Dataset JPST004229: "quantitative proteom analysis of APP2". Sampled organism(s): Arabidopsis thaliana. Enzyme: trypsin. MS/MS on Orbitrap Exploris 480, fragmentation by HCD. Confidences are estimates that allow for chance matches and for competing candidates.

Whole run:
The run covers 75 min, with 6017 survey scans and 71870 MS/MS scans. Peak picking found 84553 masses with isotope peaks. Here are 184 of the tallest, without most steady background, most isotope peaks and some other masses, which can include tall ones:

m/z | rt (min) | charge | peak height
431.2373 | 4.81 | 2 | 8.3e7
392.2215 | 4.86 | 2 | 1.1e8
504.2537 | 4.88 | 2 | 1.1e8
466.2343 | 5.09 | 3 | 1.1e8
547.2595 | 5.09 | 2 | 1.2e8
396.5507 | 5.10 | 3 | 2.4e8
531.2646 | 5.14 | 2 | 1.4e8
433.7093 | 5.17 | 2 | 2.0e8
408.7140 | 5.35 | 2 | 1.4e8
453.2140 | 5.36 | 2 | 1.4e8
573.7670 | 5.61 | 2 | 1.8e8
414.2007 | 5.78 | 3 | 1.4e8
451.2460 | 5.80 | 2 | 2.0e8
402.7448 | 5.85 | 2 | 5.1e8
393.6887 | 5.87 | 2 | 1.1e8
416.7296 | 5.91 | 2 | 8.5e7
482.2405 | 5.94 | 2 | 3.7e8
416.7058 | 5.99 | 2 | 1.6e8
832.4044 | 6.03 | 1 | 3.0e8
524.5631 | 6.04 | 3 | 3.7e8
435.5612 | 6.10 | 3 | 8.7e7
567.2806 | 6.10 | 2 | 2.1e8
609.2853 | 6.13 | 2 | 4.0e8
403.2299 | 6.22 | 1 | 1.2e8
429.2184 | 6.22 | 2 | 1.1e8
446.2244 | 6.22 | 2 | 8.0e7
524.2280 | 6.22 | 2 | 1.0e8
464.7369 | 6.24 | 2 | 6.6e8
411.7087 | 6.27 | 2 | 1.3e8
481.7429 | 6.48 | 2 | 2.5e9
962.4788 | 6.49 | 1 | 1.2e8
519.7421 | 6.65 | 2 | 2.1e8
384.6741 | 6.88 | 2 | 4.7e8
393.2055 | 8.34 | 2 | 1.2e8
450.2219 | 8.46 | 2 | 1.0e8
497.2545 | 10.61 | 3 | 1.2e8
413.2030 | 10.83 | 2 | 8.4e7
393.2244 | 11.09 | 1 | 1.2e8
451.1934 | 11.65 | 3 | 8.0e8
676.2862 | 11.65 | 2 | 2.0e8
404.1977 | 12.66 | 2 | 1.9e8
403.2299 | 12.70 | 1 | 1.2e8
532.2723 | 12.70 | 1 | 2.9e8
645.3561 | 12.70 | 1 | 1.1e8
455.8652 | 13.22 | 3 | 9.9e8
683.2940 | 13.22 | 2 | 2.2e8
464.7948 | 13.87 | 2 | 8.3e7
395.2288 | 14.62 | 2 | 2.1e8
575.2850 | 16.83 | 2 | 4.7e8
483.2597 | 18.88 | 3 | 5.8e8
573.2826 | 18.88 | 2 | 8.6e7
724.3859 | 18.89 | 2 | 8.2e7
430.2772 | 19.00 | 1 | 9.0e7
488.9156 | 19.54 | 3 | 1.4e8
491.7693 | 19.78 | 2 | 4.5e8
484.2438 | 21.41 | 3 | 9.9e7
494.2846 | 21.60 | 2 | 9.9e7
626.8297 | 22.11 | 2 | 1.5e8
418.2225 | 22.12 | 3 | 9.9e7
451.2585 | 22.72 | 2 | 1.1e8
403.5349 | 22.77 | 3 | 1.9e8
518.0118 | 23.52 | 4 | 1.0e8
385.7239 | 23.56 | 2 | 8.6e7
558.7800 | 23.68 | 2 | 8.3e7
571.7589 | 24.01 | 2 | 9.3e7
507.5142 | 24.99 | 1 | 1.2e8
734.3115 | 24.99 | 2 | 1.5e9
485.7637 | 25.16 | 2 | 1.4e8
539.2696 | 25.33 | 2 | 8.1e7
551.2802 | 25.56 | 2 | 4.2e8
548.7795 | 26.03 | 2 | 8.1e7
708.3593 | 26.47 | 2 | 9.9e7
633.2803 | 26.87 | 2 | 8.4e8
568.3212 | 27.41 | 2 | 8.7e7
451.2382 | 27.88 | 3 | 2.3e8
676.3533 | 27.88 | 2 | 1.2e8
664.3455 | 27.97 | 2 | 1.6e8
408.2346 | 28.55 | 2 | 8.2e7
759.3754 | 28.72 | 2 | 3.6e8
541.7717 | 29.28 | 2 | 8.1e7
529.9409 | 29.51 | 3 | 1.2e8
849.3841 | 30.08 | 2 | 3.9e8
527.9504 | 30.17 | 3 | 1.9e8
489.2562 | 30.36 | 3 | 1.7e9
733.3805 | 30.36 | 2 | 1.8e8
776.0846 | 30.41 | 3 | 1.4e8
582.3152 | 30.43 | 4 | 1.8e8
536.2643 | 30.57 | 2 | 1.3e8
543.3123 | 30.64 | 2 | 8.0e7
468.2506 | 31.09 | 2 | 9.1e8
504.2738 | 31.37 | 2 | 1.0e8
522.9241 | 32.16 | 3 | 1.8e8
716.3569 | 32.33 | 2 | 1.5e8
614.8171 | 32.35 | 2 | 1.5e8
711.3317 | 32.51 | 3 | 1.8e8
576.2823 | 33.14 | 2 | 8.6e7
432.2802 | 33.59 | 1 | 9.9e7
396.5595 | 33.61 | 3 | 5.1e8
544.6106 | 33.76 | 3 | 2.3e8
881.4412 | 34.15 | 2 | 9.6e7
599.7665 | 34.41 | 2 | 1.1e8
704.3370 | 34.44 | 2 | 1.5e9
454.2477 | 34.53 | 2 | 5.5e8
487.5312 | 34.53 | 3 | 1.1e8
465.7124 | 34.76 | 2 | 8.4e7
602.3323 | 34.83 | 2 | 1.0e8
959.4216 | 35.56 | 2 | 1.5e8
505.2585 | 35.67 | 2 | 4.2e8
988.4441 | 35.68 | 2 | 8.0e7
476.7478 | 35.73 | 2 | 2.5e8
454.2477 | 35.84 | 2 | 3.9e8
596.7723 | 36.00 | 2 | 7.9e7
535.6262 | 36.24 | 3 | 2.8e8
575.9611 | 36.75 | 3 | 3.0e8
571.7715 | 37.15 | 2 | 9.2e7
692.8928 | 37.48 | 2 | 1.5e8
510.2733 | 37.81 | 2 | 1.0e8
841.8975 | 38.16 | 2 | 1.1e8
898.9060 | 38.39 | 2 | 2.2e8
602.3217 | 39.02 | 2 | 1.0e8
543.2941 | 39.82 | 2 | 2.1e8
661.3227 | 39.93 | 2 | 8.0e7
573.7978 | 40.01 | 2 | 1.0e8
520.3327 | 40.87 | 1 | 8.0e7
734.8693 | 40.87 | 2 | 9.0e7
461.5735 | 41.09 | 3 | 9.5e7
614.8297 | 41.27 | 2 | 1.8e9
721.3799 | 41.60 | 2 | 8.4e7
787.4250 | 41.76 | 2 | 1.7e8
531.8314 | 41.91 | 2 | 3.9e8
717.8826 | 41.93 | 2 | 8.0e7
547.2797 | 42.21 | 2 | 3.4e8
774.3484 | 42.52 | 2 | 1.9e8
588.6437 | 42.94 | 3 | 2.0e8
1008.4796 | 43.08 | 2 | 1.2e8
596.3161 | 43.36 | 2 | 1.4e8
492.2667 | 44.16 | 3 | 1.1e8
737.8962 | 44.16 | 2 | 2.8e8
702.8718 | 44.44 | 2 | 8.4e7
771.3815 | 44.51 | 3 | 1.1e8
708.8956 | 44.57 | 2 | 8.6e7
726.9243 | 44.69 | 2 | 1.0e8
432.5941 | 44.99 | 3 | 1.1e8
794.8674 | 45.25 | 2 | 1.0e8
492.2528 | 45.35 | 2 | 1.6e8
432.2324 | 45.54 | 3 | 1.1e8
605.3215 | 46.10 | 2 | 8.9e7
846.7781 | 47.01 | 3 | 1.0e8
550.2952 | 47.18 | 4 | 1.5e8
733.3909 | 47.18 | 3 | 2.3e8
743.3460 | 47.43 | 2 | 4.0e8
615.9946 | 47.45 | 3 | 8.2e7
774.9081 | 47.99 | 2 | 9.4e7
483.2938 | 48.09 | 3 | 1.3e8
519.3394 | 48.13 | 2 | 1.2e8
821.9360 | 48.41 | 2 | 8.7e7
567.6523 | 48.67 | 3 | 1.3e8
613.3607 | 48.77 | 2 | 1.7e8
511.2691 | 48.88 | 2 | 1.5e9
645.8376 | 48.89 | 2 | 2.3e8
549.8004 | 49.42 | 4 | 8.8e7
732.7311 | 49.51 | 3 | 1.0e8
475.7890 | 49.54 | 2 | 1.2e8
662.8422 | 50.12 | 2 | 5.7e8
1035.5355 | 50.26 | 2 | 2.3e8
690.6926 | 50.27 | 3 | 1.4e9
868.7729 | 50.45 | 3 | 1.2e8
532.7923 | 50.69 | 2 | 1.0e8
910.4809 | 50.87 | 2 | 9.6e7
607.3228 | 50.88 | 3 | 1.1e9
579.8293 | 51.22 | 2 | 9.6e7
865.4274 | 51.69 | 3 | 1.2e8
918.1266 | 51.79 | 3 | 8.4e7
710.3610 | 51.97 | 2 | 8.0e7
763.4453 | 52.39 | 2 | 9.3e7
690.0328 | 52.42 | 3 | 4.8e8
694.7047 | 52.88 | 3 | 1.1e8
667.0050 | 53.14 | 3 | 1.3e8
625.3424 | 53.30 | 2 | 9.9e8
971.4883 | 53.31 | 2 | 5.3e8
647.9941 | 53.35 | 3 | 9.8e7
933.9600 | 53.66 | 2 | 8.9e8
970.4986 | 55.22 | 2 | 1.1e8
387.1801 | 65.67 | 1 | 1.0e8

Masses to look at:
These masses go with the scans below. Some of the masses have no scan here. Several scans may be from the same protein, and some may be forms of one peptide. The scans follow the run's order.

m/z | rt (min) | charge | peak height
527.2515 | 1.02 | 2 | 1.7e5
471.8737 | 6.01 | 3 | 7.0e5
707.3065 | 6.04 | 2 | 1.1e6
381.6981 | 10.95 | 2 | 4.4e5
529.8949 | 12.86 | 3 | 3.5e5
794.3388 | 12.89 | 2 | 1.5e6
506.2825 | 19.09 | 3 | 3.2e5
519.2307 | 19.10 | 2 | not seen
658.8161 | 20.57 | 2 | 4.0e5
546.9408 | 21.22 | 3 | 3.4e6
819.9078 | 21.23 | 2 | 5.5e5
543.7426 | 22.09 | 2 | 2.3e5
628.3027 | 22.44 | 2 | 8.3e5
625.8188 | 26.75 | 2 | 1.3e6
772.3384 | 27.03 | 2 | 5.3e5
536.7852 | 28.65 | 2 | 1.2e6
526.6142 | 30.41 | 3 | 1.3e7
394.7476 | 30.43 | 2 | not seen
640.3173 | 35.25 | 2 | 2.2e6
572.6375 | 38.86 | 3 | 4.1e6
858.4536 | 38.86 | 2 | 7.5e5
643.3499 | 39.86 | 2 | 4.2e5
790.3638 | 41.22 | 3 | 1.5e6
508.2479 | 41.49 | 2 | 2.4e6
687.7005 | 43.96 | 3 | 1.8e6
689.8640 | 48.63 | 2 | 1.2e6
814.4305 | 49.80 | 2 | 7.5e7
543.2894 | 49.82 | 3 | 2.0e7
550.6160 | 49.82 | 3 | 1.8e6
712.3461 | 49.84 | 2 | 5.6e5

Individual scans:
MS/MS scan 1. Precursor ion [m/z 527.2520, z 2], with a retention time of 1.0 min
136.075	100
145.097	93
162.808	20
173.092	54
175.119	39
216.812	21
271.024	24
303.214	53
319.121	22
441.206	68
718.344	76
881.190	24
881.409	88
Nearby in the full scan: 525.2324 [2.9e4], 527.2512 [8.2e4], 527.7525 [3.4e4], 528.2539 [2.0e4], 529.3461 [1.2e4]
Explained peaks: 175.12 (y1 +R) | 303.21 (y2 +K) | 718.34 (y6) | 881.41 (y7 +Y) | 441.21 (y7²⁺) | 173.09 (b2 +TA) | 145.10 (a2) | 136.08 (imm(Y))
What it could be:
1. TAYGNEDKR - 99%
Protein: RGG repeats nuclear RNA binding protein B (RGGB, O23593)

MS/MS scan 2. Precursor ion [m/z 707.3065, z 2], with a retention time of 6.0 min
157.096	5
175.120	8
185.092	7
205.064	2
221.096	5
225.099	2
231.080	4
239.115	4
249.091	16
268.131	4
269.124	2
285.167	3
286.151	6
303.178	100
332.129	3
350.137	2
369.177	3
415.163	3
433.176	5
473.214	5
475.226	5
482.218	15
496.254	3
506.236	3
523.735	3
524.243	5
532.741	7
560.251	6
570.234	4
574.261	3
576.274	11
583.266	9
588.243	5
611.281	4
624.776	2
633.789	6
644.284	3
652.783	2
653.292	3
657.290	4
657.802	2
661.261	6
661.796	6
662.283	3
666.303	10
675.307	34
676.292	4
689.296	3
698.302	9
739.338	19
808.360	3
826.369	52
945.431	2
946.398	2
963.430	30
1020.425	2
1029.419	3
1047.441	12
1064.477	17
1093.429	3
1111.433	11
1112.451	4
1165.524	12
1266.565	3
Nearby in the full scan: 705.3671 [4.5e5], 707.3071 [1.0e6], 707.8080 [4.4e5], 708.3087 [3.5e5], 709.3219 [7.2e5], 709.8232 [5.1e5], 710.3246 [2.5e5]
Explained peaks: 175.12 (y1 +R) | 303.18 (y2 +Q) | 475.23 (y4 +GD) | 576.27 (y5 +T) | 739.34 (y6 +Y) | 826.37 (y7 +S) | 963.43 (y8 +H) | 482.22 (y8²⁺) | 1064.48 (y9 +T) | 532.74 (y9²⁺) | 1165.52 (y10 +T) | 583.27 (y10²⁺) | 1266.57 (y11 +T) | 633.79 (y11²⁺) | 249.09 (b2 +M(+15.99)T) | 350.14 (b3 +T) | 588.24 (b5 +TH) | 1111.43 (b10) | 285.17 (y2-H2O) | 286.15 (y2-NH3) | 808.36 (y7-H2O) | 946.40 (y8-NH3) | 473.21 (y8-H2O²⁺) | 1047.44 (y9-NH3) | 523.74 (y9-H2O²⁺) | 574.26 (y10-H2O²⁺) | 185.09 (b2-CH4SO) | 231.08 (b2-H2O) | 332.13 (b3-H2O) | 433.18 (b4-H2O) | 524.24 (b5-CH4SO) | 570.23 (b5-H2O) | 611.28 (b6-CH4SO) | 1093.43 (b10-H2O) | 221.10 (a2) | 560.25 (a5) | 675.31 (precursor-CH4SO²⁺) | 698.30 (precursor-H2O²⁺) | 225.10 (int. HS) | 239.12 (int. TH)
What it could be:
1. M(+15.99)TTTHSYTGDQR - 99%
Protein: Glyceraldehyde-3-phosphate dehydrogenase GAPB, chloroplastic (GAPB, P25857) (or a close relative)

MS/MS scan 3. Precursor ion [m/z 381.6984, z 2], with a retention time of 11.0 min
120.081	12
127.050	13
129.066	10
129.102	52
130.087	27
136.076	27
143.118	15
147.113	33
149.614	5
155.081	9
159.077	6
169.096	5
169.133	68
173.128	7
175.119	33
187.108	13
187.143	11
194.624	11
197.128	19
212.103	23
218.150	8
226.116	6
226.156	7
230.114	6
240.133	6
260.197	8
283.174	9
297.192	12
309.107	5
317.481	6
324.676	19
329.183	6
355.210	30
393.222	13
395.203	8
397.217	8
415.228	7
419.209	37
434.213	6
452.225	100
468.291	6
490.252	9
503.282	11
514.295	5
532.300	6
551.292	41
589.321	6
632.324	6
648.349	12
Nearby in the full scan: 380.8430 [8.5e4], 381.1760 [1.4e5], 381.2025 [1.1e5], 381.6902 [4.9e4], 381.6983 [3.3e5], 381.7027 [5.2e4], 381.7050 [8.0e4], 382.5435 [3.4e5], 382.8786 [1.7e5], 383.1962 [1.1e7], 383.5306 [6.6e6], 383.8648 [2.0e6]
Explained peaks: 175.12 (y1 +R) | 395.20 (y3 +GY) | 452.23 (y4 +G) | 551.29 (y5 +V) | 648.35 (y6 +P) | 324.68 (y6²⁺) | 212.10 (b3 +GGP) | 434.21 (y4-H2O) | 136.08 (imm(Y))
What it could be:
1. GGPVGGYR - 99%
Protein: RGG repeats nuclear RNA binding protein B (RGGB, O23593)

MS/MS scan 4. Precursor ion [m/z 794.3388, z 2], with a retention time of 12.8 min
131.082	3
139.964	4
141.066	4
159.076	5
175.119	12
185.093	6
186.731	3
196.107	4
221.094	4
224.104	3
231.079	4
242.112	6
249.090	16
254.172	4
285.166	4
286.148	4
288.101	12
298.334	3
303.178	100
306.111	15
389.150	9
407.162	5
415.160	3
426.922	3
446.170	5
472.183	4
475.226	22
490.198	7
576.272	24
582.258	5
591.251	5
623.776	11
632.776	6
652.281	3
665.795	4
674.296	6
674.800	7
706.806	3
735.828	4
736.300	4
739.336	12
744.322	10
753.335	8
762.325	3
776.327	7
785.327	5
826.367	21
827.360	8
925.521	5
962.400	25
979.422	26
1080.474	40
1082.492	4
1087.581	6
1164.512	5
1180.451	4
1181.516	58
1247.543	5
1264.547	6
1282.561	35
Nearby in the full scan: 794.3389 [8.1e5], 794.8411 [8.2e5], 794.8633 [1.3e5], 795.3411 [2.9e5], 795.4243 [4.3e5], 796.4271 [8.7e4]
Compared with scan 2, this peptide measures about 174.06 Da heavier. Recurring here: scan 2's y1, y2, y4, y5, y6 and y7.
Explained peaks: 175.12 (y1 +R) | 303.18 (y2 +Q) | 475.23 (y4 +GD) | 576.27 (y5 +T) | 739.34 (y6 +Y) | 826.37 (y7 +S) | 979.42 (y8 +H(+15.99)) | 1080.47 (y9 +T) | 1181.52 (y10 +T) | 1282.56 (y11 +T) | 159.08 (b2 +GT) | 306.11 (b3 +M(+15.99)) | 407.16 (b4 +T) | 285.17 (y2-H2O) | 286.15 (y2-NH3) | 962.40 (y8-NH3) | 582.26 (y10-H2O²⁺) | 1264.55 (y11-H2O) | 632.78 (y11-H2O²⁺) | 141.07 (b2-H2O) | 242.11 (b3-CH4SO) | 288.10 (b3-H2O) | 389.15 (b4-H2O) | 490.20 (b5-H2O) | 131.08 (a2) | 785.33 (precursor-H2O²⁺) | 221.09 (int. TM(+15.99)-CO) | 231.08 (int. TM(+15.99)-H2O) | 249.09 (int. TM(+15.99))
What it could be:
1. GTM(+15.99)TTTH(+15.99)SYTGDQR - 90%
Protein: Glyceraldehyde-3-phosphate dehydrogenase GAPB, chloroplastic (GAPB, P25857) (or a close relative)

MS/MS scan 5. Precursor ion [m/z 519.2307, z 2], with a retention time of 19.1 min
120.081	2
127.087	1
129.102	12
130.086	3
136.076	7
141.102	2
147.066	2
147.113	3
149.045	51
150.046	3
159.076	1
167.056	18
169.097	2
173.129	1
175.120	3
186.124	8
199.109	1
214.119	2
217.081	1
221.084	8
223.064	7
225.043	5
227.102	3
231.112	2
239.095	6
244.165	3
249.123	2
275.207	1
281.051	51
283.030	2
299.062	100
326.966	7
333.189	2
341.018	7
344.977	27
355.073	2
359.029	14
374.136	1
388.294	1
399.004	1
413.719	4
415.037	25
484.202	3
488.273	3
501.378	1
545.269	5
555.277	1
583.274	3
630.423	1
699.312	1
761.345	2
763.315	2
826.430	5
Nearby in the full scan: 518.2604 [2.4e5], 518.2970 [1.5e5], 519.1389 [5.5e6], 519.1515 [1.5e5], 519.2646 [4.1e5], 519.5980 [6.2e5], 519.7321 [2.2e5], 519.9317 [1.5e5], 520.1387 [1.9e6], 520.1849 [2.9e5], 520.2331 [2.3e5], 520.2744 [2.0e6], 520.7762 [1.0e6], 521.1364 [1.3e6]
Explained peaks: 175.12 (y1 +R) | 333.19 (y3 +SA) | 545.27 (y5 +PD) | 761.35 (y7 +DT) | 374.14 (b3-H2O) | 249.12 (a2) | 120.08 (imm(F))
What it could be:
1. EFDTPDSAR - 90%
Protein: Probable nucleolar protein 5-2 (NOP5-2, Q9MAB3)

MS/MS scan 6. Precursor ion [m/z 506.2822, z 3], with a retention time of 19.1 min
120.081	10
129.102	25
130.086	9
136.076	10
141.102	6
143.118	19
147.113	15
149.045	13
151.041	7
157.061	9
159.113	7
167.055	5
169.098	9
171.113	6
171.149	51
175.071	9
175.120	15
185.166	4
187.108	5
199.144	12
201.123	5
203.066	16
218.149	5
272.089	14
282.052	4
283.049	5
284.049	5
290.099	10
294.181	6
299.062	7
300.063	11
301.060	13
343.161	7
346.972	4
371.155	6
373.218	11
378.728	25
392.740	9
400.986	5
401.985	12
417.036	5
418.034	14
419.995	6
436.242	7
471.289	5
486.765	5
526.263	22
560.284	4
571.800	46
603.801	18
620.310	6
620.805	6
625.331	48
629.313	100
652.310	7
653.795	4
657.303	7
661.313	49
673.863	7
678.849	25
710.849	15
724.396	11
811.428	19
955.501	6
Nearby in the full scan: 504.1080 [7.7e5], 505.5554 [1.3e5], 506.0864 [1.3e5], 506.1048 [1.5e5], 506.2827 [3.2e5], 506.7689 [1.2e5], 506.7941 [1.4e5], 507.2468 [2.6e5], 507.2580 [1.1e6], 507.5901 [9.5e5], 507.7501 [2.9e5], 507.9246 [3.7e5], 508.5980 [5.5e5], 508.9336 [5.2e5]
Explained peaks: 147.11 (y1 +K) | 218.15 (y2 +A) | 159.11 (y3²⁺ +V) | 673.86 (y13²⁺) | 171.11 (b2 +AV) | 129.10 (y1-H2O) | 130.09 (y1-NH3) | 201.12 (y2-NH3) | 143.12 (a2)
What it could be:
1. AVTTSTPVRGETVAK - 90%
Protein: Glyceraldehyde-3-phosphate dehydrogenase GAPB, chloroplastic (GAPB, P25857)
Probable second peptide in the scan: SDSVVSTYR, 2+, precursor 507.25. Ions: 175.12 (y1) | 203.07 (b2) | 290.10 (b3) | 526.26 (y4) | 625.33 (y5) | 724.40 (y6) | 811.43 (y7)

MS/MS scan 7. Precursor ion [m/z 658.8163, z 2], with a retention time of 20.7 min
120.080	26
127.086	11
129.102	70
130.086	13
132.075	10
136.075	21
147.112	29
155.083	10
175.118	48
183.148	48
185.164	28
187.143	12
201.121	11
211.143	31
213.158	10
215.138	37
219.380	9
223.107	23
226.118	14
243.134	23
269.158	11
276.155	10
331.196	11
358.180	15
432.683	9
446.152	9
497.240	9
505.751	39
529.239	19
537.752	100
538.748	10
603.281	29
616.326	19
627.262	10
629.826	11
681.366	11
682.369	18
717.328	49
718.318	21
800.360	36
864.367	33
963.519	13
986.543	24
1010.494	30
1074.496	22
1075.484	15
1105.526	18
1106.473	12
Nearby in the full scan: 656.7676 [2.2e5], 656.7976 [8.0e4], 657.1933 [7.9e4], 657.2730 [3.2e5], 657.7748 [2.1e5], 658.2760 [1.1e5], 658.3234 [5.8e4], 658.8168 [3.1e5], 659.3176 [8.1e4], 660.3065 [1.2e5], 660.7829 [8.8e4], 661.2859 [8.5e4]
Explained peaks: 175.12 (y1 +R) | 603.28 (y6) | 717.33 (y7 +N) | 864.37 (y8 +M(+15.99)) | 432.68 (y8²⁺) | 1074.50 (y10 +PL) | 537.75 (y10²⁺) | 243.13 (b2 +LE) | 529.24 (y5-NH3) | 800.36 (y8-CH4SO) | 1010.49 (y10-CH4SO) | 505.75 (y10-CH4SO²⁺) | 215.14 (a2) | 358.18 (int. PLM(+15.99))
What it could be:
1. LEPLM(+15.99)NGGGQER - 90%
Protein: Cysteine desulfurase, mitochondrial (NIFS1, O49543)

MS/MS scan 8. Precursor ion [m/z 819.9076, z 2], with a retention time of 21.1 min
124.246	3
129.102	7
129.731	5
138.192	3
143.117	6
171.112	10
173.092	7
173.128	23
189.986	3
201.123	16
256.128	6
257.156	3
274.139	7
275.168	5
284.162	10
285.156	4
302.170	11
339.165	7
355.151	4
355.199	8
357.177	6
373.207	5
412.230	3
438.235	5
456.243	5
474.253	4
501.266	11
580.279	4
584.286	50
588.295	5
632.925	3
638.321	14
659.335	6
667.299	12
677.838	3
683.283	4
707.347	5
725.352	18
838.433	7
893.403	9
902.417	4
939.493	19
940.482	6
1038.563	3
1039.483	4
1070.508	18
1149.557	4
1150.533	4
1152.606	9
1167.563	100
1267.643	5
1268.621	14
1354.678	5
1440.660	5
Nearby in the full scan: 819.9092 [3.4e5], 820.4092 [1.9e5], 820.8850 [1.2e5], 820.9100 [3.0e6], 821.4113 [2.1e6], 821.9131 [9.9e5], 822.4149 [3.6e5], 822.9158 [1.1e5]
Explained peaks: 412.23 (y3 +QHK) | 638.32 (y5 +PE) | 725.35 (y6 +S) | 838.43 (y7 +L) | 939.49 (y8 +T) | 1038.56 (y9 +V) | 1152.61 (y11 +GG) | 1267.64 (y12 +D) | 1354.68 (y13 +S) | 677.84 (y13²⁺) | 171.11 (b2 +VA) | 285.16 (b3 +N) | 129.10 (y1-H2O) | 707.35 (y6-H2O) | 143.12 (a2) | 257.16 (a3) | 284.16 (int. TLS-H2O) | 302.17 (int. TLS)
What it could be:
1. VANSDGGVTLSPEQHK - 99%
Protein: Probable plastid-lipid-associated protein 8, chloroplastic (PAP8, Q941D3)

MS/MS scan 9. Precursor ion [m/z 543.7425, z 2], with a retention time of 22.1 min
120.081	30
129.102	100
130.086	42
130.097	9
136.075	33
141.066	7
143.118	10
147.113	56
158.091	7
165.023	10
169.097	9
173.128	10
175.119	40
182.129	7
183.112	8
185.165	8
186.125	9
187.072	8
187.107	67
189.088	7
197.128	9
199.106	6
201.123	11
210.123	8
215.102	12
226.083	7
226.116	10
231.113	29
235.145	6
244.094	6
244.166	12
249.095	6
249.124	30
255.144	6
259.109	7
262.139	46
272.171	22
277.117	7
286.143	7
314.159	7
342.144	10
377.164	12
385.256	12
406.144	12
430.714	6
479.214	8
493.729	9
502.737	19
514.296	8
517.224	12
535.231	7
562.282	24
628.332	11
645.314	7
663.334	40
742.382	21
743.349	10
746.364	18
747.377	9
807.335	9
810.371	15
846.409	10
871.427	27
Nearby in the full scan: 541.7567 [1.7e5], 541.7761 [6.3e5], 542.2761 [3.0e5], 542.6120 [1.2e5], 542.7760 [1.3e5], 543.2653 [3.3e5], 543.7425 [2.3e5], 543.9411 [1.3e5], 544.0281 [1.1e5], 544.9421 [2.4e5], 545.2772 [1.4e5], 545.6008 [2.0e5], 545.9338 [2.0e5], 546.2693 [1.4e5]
Explained peaks: 147.11 (y1 +K) | 262.14 (y2 +D) | 377.16 (y3 +D) | 562.28 (y5 +GK) | 663.33 (y6 +T) | 810.37 (y7 +M(+15.99)) | 479.21 (y8²⁺ +F) | 277.12 (b2 +EF) | 129.10 (y1-H2O) | 130.09 (y1-NH3) | 645.31 (y6-H2O) | 746.36 (y7-CH4SO) | 259.11 (b2-H2O) | 406.14 (b3-H2O) | 807.34 (b7-H2O) | 249.12 (a2) | 535.23 (precursor-NH3²⁺) | 120.08 (imm(F))
What it could be:
1. EFM(+15.99)TGKDDK - 99%
Protein: Large ribosomal subunit protein eL18x (RPL18C, Q940B0)

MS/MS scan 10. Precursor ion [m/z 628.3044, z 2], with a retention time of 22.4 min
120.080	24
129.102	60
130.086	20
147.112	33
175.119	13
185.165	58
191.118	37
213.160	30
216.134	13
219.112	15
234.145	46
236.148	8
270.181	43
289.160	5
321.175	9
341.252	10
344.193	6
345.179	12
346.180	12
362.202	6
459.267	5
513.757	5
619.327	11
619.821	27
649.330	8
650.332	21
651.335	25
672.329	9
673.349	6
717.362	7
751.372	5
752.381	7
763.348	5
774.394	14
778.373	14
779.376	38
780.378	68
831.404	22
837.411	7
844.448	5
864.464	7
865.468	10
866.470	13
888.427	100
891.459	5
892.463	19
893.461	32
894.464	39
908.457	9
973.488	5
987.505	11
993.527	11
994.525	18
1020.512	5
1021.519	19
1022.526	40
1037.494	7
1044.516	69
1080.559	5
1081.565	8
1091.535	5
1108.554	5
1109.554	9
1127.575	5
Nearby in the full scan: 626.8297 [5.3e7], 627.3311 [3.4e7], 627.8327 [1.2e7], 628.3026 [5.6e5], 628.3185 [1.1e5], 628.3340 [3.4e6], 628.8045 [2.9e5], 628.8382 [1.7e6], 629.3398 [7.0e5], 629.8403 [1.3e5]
Explained peaks: 147.11 (y1 +K) | 234.15 (y2 +S) | 321.18 (y3 +S) | 837.41 (y7) | 908.46 (y8 +A) | 1037.49 (y9 +E) | 219.11 (b2 +AF) | 129.10 (y1-H2O) | 130.09 (y1-NH3) | 216.13 (y2-H2O) | 673.35 (y6-NH3) | 844.45 (y8-CH4SO) | 973.49 (y9-CH4SO) | 191.12 (a2) | 120.08 (imm(F))
What it could be:
1. AFEAM(+15.99)QQLSSK - 99%
Protein: RGG repeats nuclear RNA binding protein B (RGGB, O23593)
Probable second peptide in the scan: RLTYDEIQSK, 2+, precursor 626.83. Ions: 362.20 (y3) | 649.33 (b5) | 778.37 (b6) | 891.46 (b7)

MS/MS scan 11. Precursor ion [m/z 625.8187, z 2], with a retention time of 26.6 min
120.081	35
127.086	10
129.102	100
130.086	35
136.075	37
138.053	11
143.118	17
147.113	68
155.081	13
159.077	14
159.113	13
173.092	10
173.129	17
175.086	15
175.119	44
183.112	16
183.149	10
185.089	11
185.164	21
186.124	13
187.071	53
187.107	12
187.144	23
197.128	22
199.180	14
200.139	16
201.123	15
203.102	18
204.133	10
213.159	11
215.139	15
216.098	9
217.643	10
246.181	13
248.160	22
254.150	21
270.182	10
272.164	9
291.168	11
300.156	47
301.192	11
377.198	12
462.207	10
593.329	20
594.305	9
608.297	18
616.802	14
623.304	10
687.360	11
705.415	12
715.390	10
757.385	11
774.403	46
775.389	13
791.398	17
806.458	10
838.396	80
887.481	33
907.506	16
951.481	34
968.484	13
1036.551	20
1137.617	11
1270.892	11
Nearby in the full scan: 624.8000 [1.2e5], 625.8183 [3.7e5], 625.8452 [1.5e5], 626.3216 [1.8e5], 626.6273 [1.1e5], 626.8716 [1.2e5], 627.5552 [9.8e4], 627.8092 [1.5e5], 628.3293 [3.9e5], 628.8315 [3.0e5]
Explained peaks: 147.11 (y1 +K) | 248.16 (y2 +T) | 377.20 (y3 +E) | 623.30 (y5 +M(+15.99)V) | 838.40 (y7 +SQ) | 951.48 (y8 +I) | 187.07 (b2 +EG) | 300.16 (b3 +I) | 129.10 (y1-H2O) | 130.09 (y1-NH3) | 774.40 (y7-CH4SO) | 887.48 (y8-CH4SO) | 159.08 (a2)
What it could be:
1. EGIISQM(+15.99)VETK - 99%
Protein: hypothetical protein (AXX17_At2g31050, A0A178VSG3)

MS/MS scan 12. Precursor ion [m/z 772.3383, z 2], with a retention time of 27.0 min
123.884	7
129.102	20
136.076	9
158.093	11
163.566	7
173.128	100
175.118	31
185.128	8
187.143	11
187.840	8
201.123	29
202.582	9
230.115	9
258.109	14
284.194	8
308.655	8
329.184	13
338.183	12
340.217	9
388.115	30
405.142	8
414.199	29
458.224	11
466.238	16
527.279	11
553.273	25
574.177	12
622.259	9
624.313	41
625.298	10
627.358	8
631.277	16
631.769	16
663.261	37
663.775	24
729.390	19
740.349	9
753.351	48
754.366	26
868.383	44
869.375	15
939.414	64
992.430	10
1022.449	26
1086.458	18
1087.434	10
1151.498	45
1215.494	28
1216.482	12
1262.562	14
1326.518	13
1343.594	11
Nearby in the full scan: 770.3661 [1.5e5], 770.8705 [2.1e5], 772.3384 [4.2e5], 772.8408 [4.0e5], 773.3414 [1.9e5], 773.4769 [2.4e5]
Explained peaks: 175.12 (y1 +R) | 338.18 (y2 +Y) | 466.24 (y3 +Q) | 553.27 (y4 +S) | 624.31 (y5 +A) | 753.35 (y6 +E) | 868.38 (y7 +D) | 939.41 (y8 +A) | 1086.46 (y9 +M(+15.99)) | 1215.49 (y10 +E) | 201.12 (b2 +SI) | 329.18 (b3 +Q) | 458.22 (b4 +E) | 158.09 (y1-NH3) | 1022.45 (y9-CH4SO) | 1151.50 (y10-CH4SO) | 1326.52 (y11-NH3) | 663.78 (y11-NH3²⁺) | 173.13 (a2) | 230.12 (int. QE-CO) | 258.11 (int. QE) | 405.14 (int. QEM(+15.99)) | 136.08 (imm(Y))
What it could be:
1. SIQEM(+15.99)ADEASQYR - 99%
Protein: Bifunctional bis(5'-adenosyl)-triphosphatase/adenylylsulfatase FHIT (FHIT, F4KEV7)

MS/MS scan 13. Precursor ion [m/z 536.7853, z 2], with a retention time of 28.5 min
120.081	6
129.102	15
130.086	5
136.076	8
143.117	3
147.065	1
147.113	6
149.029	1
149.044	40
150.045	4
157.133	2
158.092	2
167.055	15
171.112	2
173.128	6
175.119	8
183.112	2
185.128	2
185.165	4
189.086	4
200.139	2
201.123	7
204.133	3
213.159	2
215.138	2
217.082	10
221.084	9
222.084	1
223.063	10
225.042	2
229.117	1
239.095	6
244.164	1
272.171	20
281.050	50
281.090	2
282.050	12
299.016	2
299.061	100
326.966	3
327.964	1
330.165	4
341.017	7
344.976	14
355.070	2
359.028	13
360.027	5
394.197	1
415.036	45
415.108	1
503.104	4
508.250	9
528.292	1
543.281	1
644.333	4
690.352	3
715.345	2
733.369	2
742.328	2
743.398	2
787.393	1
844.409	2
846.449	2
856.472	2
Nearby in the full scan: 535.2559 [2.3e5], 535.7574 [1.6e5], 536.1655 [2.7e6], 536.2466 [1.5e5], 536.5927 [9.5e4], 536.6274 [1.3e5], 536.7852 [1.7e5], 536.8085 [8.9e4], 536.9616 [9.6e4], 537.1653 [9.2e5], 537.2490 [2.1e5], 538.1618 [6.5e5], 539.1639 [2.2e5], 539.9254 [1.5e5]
Explained peaks: 175.12 (y1 +R) | 272.17 (y2 +P) | 644.33 (y6) | 743.40 (y7 +V) | 217.08 (b2 +SE) | 330.17 (b3 +L) | 158.09 (y1-NH3) | 189.09 (a2)
What it could be:
1. SELVAVSDPR - 90%
Protein: Glutathione hydrolase 1 (GGT1, Q8VYW6)

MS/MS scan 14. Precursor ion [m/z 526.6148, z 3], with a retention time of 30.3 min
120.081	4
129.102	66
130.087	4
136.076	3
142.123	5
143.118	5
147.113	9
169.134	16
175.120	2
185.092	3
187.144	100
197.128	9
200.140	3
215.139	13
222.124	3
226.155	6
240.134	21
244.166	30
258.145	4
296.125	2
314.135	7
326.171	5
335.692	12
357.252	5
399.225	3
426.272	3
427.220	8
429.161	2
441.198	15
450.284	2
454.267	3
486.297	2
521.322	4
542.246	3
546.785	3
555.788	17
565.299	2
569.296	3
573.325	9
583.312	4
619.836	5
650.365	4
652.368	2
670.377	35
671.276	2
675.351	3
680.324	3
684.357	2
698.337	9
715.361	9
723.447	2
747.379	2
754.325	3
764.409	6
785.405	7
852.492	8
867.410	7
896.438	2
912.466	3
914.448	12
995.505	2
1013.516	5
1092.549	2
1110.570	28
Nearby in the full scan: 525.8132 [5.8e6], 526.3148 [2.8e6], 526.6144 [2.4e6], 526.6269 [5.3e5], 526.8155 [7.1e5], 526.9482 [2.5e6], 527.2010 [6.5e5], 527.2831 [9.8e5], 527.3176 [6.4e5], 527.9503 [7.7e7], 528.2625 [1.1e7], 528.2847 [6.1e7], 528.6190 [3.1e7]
Explained peaks: 147.11 (y1 +K) | 450.28 (y3 +FR) | 521.32 (y4 +A) | 650.37 (y5 +E) | 764.41 (y6 +N) | 715.36 (b7) | 129.10 (y1-H2O) | 130.09 (y1-NH3) | 747.38 (y6-NH3) | 454.27 (b5-NH3) | 583.31 (b6-NH3) | 698.34 (b7-NH3) | 120.08 (imm(F))
What it could be:
1. KGLTAEDVNEAFRK - 90%
Protein: Glyceraldehyde-3-phosphate dehydrogenase GAPB, chloroplastic (GAPB, P25857)

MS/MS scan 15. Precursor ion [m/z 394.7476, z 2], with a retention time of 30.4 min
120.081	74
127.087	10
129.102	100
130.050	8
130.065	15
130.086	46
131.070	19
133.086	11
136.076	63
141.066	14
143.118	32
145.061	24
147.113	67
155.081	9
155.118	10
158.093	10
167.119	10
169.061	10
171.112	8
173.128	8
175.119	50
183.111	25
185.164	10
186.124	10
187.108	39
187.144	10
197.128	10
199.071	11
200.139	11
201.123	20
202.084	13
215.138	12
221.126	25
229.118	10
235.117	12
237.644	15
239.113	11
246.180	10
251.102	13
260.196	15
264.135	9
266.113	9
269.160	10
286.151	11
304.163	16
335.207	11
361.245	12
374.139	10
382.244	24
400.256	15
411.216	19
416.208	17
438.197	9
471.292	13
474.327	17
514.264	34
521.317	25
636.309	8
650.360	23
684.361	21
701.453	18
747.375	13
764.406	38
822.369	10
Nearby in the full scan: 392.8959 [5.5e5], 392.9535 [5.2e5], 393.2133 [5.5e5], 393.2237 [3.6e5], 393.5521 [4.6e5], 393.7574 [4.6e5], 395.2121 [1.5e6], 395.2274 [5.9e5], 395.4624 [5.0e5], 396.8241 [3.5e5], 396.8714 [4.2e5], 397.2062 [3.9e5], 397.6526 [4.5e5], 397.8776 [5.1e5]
Explained peaks: 147.11 (y1 +K) | 260.20 (y2 +L) | 361.25 (y3 +T) | 474.33 (y4 +I) | 701.45 (y7 +GGI) | 145.06 (b2 +SG) | 202.08 (b3 +G) | 129.10 (y1-H2O) | 130.09 (y1-NH3)
What it could be:
1. SGGIITLK - 99%
Protein: Glutathione hydrolase 1 (GGT1, Q8VYW6)

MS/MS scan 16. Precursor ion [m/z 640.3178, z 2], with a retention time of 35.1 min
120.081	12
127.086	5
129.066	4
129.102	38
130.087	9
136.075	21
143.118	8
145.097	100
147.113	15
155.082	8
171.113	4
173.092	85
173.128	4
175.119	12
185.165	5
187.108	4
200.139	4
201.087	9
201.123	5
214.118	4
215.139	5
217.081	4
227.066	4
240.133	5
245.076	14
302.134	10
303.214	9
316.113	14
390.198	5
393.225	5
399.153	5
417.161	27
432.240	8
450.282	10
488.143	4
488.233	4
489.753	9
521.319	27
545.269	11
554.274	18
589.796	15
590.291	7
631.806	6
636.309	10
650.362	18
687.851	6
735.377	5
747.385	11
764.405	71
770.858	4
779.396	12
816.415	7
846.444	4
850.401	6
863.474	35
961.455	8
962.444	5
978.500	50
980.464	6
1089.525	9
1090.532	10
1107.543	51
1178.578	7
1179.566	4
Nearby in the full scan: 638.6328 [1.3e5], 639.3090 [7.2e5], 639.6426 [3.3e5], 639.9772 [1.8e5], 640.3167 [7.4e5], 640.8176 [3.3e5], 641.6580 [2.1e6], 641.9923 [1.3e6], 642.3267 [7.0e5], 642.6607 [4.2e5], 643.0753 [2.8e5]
Relative to scan 14, the neutral mass is about 298.20 Da lighter. The peaks in common include scan 14's y1, y3, y4, y5 and y6. Shifted by that mass: that scan's b7 to 417.16 (b4 here).
Explained peaks: 147.11 (y1 +K) | 303.21 (y2 +R) | 450.28 (y3 +F) | 521.32 (y4 +A) | 650.36 (y5 +E) | 764.41 (y6 +N) | 863.47 (y7 +V) | 432.24 (y7²⁺) | 978.50 (y8 +D) | 489.75 (y8²⁺) | 1107.54 (y9 +E) | 554.27 (y9²⁺) | 1178.58 (y10 +A) | 589.80 (y10²⁺) | 173.09 (b2 +TA) | 302.13 (b3 +E) | 417.16 (b4 +D) | 129.10 (y1-H2O) | 130.09 (y1-NH3) | 747.39 (y6-NH3) | 846.44 (y7-NH3) | 1089.53 (y9-H2O) | 545.27 (y9-H2O²⁺) | 155.08 (b2-H2O) | 399.15 (b4-H2O) | 145.10 (a2) | 631.81 (precursor-NH3²⁺) | 201.09 (int. AE) | 214.12 (int. VN) | 217.08 (int. ED-CO) | 227.07 (int. ED-H2O) | 245.08 (int. ED) | 316.11 (int. AED) | 120.08 (imm(F)) | 1090.53 (y9-H2O 13C)
What it could be:
1. TAEDVNEAFRK - 99%
Protein: Glyceraldehyde-3-phosphate dehydrogenase GAPB, chloroplastic (GAPB, P25857)

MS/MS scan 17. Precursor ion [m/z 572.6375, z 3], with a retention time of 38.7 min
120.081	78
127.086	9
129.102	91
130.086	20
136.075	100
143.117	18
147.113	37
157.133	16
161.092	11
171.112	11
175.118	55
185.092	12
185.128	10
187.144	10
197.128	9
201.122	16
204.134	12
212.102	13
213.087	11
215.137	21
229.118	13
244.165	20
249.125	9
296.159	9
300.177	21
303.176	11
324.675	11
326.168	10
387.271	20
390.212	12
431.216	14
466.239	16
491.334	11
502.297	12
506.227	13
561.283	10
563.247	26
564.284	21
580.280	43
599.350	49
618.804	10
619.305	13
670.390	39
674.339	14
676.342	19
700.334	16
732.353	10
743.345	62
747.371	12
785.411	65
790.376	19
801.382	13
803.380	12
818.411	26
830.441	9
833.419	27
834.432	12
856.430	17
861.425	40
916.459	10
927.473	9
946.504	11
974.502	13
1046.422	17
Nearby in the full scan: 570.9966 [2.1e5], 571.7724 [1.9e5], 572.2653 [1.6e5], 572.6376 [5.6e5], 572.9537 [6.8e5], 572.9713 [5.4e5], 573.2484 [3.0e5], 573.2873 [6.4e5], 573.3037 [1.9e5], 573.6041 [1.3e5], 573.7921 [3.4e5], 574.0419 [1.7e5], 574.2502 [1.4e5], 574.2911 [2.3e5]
Explained peaks: 175.12 (y1 +R) | 387.27 (y3 +IV) | 502.30 (y4 +D) | 599.35 (y5 +P) | 300.18 (y5²⁺) | 670.39 (y6 +A) | 785.41 (y7 +D) | 506.23 (b4) | 619.31 (b5 +I) | 747.37 (b6 +Q) | 818.41 (b7 +A) | 801.38 (b7-NH3) | 326.17 (int. PDI)
What it could be:
1. TKEM(+15.99)IQAIDAPDIVR - 99%
Protein: Probable plastid-lipid-associated protein 8, chloroplastic (PAP8, Q941D3)
Probable second peptide in the scan: QTLEFHWGK, 2+, precursor 573.29. Ions: 147.11 (y1) | 204.13 (y2) | 390.21 (y3) | 674.34 (y5) | 803.38 (y6) | 916.46 (y7)

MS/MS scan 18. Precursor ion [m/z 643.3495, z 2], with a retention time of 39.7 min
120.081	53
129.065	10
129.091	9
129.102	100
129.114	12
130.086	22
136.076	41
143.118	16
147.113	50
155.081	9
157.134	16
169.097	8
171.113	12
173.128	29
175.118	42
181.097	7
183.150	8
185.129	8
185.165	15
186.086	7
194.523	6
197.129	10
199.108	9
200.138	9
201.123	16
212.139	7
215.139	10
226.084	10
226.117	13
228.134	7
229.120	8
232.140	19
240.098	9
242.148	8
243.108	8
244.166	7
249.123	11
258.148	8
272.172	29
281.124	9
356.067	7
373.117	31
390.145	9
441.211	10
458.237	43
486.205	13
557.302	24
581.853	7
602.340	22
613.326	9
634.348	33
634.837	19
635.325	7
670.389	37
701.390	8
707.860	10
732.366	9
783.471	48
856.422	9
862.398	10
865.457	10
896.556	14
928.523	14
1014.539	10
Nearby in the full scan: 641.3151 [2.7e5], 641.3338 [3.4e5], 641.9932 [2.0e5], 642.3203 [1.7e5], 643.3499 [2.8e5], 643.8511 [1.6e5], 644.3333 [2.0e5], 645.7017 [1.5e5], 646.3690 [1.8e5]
Explained peaks: 175.12 (y1 +R) | 232.14 (y2 +G) | 458.24 (y4 +PE) | 557.30 (y5 +V) | 670.39 (y6 +I) | 783.47 (y7 +L) | 896.56 (y8 +I) | 186.09 (b2 +QG) | 243.11 (b3 +G) | 390.15 (b4 +M(+15.99)) | 441.21 (y4-NH3) | 226.08 (b3-NH3) | 373.12 (b4-NH3) | 486.21 (b5-NH3) | 634.35 (precursor-H2O²⁺) | 634.84 (precursor-NH3²⁺) | 129.11 (imm(R))
What it could be:
1. QGGM(+15.99)ILIVPEGR - 99%
Protein: hypothetical protein (AXX17_At2g31050, A0A178VSG3)

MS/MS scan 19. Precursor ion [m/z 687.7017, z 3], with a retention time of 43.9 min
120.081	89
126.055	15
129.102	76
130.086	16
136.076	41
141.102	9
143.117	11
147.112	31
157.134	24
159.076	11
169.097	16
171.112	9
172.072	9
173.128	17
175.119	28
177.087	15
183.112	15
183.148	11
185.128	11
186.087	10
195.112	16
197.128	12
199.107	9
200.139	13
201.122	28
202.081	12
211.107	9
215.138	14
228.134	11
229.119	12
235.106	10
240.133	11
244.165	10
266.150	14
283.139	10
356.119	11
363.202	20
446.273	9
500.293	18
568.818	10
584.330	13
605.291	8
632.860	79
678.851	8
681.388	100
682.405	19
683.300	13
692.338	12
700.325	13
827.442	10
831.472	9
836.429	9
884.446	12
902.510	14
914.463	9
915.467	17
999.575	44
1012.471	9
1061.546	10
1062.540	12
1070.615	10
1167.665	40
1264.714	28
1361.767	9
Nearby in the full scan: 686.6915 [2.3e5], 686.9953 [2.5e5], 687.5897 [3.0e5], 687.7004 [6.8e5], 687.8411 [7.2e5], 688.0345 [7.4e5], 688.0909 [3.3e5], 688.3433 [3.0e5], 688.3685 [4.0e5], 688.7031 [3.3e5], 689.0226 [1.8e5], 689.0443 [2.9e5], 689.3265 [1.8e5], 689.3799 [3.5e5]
Explained peaks: 147.11 (y1 +K) | 831.47 (y7) | 902.51 (y8 +A) | 999.58 (y9 +P) | 500.29 (y9²⁺) | 1070.62 (y10 +A) | 1167.67 (y11 +P) | 584.33 (y11²⁺) | 1264.71 (y12 +P) | 632.86 (y12²⁺) | 1361.77 (y13 +P) | 681.39 (y13²⁺) | 202.08 (b2 +SN) | 700.33 (b7) | 1062.54 (b11) | 129.10 (y1-H2O) | 130.09 (y1-NH3) | 356.12 (b4-NH3) | 683.30 (b7-NH3) | 141.10 (int. PA-CO) | 169.10 (int. PA) | 172.07 (int. NG) | 186.09 (int. AN) | 195.11 (int. PP) | 197.13 (int. VP) | 200.14 (int. NL-CO) | 201.12 (int. LD-CO) | 228.13 (int. NL) | 229.12 (int. LD) | 240.13 (int. APA) | 266.15 (int. PPA) | 283.14 (int. PAN) | 363.20 (int. PPPA) | 120.08 (imm(F))
What it could be:
1. SNGNLDVPPPAPANFIRPGK - 90%
Protein: Glutathione hydrolase 1 (GGT1, Q8VYW6)

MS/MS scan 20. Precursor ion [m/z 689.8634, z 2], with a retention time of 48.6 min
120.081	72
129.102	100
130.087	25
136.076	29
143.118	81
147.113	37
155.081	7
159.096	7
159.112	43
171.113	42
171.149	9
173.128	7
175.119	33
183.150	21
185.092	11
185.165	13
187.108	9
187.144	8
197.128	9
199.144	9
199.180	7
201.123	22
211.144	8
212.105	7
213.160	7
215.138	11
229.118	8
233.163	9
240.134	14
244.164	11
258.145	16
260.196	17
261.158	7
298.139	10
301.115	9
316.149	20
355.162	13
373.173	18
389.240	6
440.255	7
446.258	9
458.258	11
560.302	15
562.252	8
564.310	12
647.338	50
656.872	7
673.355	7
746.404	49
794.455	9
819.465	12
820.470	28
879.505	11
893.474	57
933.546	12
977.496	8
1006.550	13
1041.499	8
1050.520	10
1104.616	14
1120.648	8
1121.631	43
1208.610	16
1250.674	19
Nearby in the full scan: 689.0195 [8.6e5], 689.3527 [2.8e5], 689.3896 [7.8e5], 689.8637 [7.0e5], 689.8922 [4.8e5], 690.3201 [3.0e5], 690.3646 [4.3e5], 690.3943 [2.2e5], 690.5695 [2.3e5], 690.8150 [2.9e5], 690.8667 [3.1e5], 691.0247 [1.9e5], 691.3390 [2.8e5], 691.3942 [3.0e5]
Explained peaks: 147.11 (y1 +K) | 260.20 (y2 +L) | 389.24 (y3 +E) | 446.26 (y4 +G) | 560.30 (y5 +N) | 647.34 (y6 +S) | 746.40 (y7 +V) | 893.47 (y8 +F) | 1006.55 (y9 +L) | 1208.61 (y11 +SD) | 171.11 (b2 +GL) | 258.15 (b3 +S) | 373.17 (b4 +D) | 129.10 (y1-H2O) | 130.09 (y1-NH3) | 240.13 (b3-H2O) | 355.16 (b4-H2O) | 143.12 (a2) | 159.11 (int. VS-CO) | 173.13 (int. LS-CO) | 187.11 (int. VS) | 201.12 (int. LS) | 229.12 (int. DL) | 233.16 (int. LF-CO) | 261.16 (int. LF) | 298.14 (int. LSD-H2O) | 301.12 (int. NGE) | 316.15 (int. LSD) | 120.08 (imm(F))
What it could be:
1. GLSDLFVSNGELK - 99%
Protein: Glutathione hydrolase 1 (GGT1, Q8VYW6)

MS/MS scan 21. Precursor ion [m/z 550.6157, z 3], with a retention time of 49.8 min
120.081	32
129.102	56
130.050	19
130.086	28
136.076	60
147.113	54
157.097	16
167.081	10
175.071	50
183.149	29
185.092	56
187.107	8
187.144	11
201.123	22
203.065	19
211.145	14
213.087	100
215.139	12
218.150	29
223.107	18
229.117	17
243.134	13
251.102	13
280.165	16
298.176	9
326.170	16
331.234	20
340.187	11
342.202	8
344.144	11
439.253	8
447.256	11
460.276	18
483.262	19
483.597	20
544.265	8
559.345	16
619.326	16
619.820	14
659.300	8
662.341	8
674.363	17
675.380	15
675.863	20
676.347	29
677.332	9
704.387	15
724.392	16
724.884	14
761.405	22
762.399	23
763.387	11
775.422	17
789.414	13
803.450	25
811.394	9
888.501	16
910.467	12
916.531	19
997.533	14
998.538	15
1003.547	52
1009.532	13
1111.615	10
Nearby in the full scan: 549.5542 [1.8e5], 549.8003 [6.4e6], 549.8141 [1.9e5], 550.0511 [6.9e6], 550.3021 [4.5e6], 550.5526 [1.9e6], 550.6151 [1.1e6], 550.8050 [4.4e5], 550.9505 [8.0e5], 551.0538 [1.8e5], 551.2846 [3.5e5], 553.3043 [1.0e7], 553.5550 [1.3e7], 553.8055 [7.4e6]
Explained peaks: 147.11 (y1 +K) | 447.26 (y5) | 811.39 (y8 +LND(+21.98)) | 910.47 (y9 +V) | 1009.53 (y10 +V) | 619.33 (y12²⁺ +EV) | 675.86 (y13²⁺ +L) | 724.39 (y14²⁺ +P) | 483.26 (y14³⁺) | 203.07 (b2 +DS) | 129.10 (y1-H2O) | 130.09 (y1-NH3) | 175.07 (a2) | 483.60 (y14³⁺ 13C)
What it could be:
1. DSPLEVVVLNDSGGVK plus a sodium ion in place of a proton (+21.982 Da), site not determined - 90%
Protein: Glyceraldehyde-3-phosphate dehydrogenase GAPB, chloroplastic (GAPB, P25857)

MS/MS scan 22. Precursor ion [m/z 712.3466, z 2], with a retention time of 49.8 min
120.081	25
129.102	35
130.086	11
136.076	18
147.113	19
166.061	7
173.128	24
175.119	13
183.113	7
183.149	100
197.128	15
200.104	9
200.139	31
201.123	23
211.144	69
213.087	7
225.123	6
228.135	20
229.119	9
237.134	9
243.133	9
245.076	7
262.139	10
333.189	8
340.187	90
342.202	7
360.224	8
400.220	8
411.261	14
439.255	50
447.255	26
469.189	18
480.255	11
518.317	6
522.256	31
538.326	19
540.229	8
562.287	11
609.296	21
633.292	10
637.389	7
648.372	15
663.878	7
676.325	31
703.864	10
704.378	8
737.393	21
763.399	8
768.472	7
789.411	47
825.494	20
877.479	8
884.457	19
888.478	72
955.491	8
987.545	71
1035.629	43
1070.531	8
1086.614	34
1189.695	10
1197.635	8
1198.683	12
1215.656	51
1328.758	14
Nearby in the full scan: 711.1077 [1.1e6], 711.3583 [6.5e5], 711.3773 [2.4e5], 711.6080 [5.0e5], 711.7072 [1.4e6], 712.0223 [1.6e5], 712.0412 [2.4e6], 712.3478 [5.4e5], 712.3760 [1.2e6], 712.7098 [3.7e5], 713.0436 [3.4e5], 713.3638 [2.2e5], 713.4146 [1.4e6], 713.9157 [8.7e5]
Explained peaks: 175.12 (y1 +R) | 333.19 (y3 +SA) | 480.26 (y4 +F) | 609.30 (y5 +E) | 737.39 (y6 +K) | 884.46 (y7 +F) | 955.49 (y8 +A) | 1070.53 (y9 +D) | 225.12 (b2 +(-17.03)-QI) | 469.19 (b4 +ED) | 540.23 (b5 +A) | 197.13 (a2) | 120.08 (imm(F))
What it could be:
1. (-17.03)-QIEDAFKEFSAR - 90%
Protein: V-type proton ATPase subunit F (VHA-F, Q9ZQX4)

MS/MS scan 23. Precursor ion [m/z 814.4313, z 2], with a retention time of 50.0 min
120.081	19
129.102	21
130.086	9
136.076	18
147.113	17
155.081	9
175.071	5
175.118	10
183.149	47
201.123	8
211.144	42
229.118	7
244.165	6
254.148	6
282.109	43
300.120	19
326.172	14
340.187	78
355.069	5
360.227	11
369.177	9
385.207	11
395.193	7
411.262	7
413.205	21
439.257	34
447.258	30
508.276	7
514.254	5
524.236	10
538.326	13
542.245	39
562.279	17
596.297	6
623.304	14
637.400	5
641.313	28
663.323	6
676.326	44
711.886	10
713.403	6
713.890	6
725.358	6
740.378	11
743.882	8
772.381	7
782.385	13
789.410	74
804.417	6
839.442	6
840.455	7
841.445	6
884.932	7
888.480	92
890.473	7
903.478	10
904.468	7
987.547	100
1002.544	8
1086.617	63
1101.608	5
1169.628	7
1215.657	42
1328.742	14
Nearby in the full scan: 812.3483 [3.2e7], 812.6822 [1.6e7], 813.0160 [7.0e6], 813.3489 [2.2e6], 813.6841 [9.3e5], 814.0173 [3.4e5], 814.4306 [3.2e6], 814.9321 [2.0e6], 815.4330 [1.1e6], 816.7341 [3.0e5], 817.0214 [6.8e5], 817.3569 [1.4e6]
Compared with scan 21, the neutral mass is about 21.98 Da lighter. Shared peaks include scan 21's y1 and y5. Shifted by that mass, divided by the ion's charge: scan 21's y8 to 789.41, y9 to 888.48, y10 to 987.55, y14²⁺ to 713.40.
Explained peaks: 147.11 (y1 +K) | 360.23 (y4 +GGV) | 447.26 (y5 +S) | 562.28 (y6 +D) | 676.33 (y7 +N) | 789.41 (y8 +L) | 888.48 (y9 +V) | 987.55 (y10 +V) | 1086.62 (y11 +V) | 1215.66 (y12 +E) | 1328.74 (y13 +L) | 713.40 (y14²⁺ +P) | 300.12 (b3 +DSP) | 413.21 (b4 +L) | 542.25 (b5 +E) | 641.31 (b6 +V) | 740.38 (b7 +V) | 129.10 (y1-H2O) | 130.09 (y1-NH3) | 772.38 (y8-NH3) | 282.11 (b3-H2O) | 395.19 (b4-H2O) | 524.24 (b5-H2O) | 623.30 (b6-H2O) | 175.07 (a2) | 385.21 (a4) | 514.25 (a5) | 183.15 (int. PL-CO) | 201.12 (int. EV-CO) | 211.14 (int. PL) | 229.12 (int. EV) | 340.19 (int. PLE) | 439.26 (int. PLEV) | 538.33 (int. PLEVV)
What it could be:
1. DSPLEVVVLNDSGGVK - 99%
Protein: Glyceraldehyde-3-phosphate dehydrogenase GAPB, chloroplastic (GAPB, P25857)

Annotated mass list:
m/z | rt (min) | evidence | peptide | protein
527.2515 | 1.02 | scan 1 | TAYGNEDKR | RGGB
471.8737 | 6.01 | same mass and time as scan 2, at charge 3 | M(+15.99)TTTHSYTGDQR | GAPB (or a close relative)
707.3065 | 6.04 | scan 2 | M(+15.99)TTTHSYTGDQR | GAPB (or a close relative)
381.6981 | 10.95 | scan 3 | GGPVGGYR | RGGB
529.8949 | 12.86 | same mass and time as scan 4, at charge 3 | GTM(+15.99)TTTH(+15.99)SYTGDQR | GAPB (or a close relative)
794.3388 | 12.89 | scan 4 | GTM(+15.99)TTTH(+15.99)SYTGDQR | GAPB (or a close relative)
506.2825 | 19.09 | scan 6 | AVTTSTPVRGETVAK | GAPB
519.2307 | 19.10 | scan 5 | EFDTPDSAR | NOP5-2
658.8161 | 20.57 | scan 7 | LEPLM(+15.99)NGGGQER | NIFS1
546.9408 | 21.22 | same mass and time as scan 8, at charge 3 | VANSDGGVTLSPEQHK | PAP8
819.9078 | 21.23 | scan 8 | VANSDGGVTLSPEQHK | PAP8
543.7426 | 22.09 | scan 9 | EFM(+15.99)TGKDDK | RPL18C
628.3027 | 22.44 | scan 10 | AFEAM(+15.99)QQLSSK | RGGB
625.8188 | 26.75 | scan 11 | EGIISQM(+15.99)VETK | hypothetical protein (A0A178VSG3)
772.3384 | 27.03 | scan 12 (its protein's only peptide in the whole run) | SIQEM(+15.99)ADEASQYR | FHIT (rests on one peptide)
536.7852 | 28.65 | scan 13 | SELVAVSDPR | GGT1
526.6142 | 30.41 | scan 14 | KGLTAEDVNEAFRK | GAPB
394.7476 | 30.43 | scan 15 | SGGIITLK | GGT1
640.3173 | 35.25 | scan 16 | TAEDVNEAFRK | GAPB
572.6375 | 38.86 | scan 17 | TKEM(+15.99)IQAIDAPDIVR | PAP8
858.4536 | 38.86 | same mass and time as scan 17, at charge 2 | TKEM(+15.99)IQAIDAPDIVR | PAP8
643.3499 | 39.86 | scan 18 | QGGM(+15.99)ILIVPEGR | hypothetical protein (A0A178VSG3)
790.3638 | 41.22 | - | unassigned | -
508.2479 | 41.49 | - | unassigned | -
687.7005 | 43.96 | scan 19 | SNGNLDVPPPAPANFIRPGK | GGT1
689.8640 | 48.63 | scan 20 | GLSDLFVSNGELK | GGT1
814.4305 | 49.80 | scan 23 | DSPLEVVVLNDSGGVK | GAPB
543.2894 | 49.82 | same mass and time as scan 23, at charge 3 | DSPLEVVVLNDSGGVK | GAPB
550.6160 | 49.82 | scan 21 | DSPLEVVVLNDSGGVK, carrying a sodium ion in place of a proton (+21.982 Da) at an undetermined site | GAPB
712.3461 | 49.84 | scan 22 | (-17.03)-QIEDAFKEFSAR | VHA-F

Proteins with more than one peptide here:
- Scans 1, 3 and 10: 3 peptides of RGG repeats nuclear RNA binding protein B (RGGB, O23593). These scans cover residues 110-117, 146-154 and 246-256 of its 360 residues.
- Scans 2, 4, 6, 14, 16, 21 and 23: 6 peptides of Glyceraldehyde-3-phosphate dehydrogenase GAPB, chloroplastic (GAPB, P25857). These scans cover residues 67-81, 105-120, 256-269 and 334-347 of its 447 residues. 2 of the peptides could also come from a close relative.
- Scans 8 and 17: 2 peptides of Probable plastid-lipid-associated protein 8, chloroplastic (PAP8, Q941D3). These scans cover residues 76-91 and 144-158 of its 239 residues.
- Scans 11 and 18: 2 peptides of hypothetical protein (AXX17_At2g31050, A0A178VSG3). These scans cover residues 84-95 and 280-290 of its 401 residues.
- Scans 13, 15, 19 and 20: 4 peptides of Glutathione hydrolase 1 (GGT1, Q8VYW6). These scans cover residues 182-194, 236-243, 417-436 and 555-564 of its 572 residues.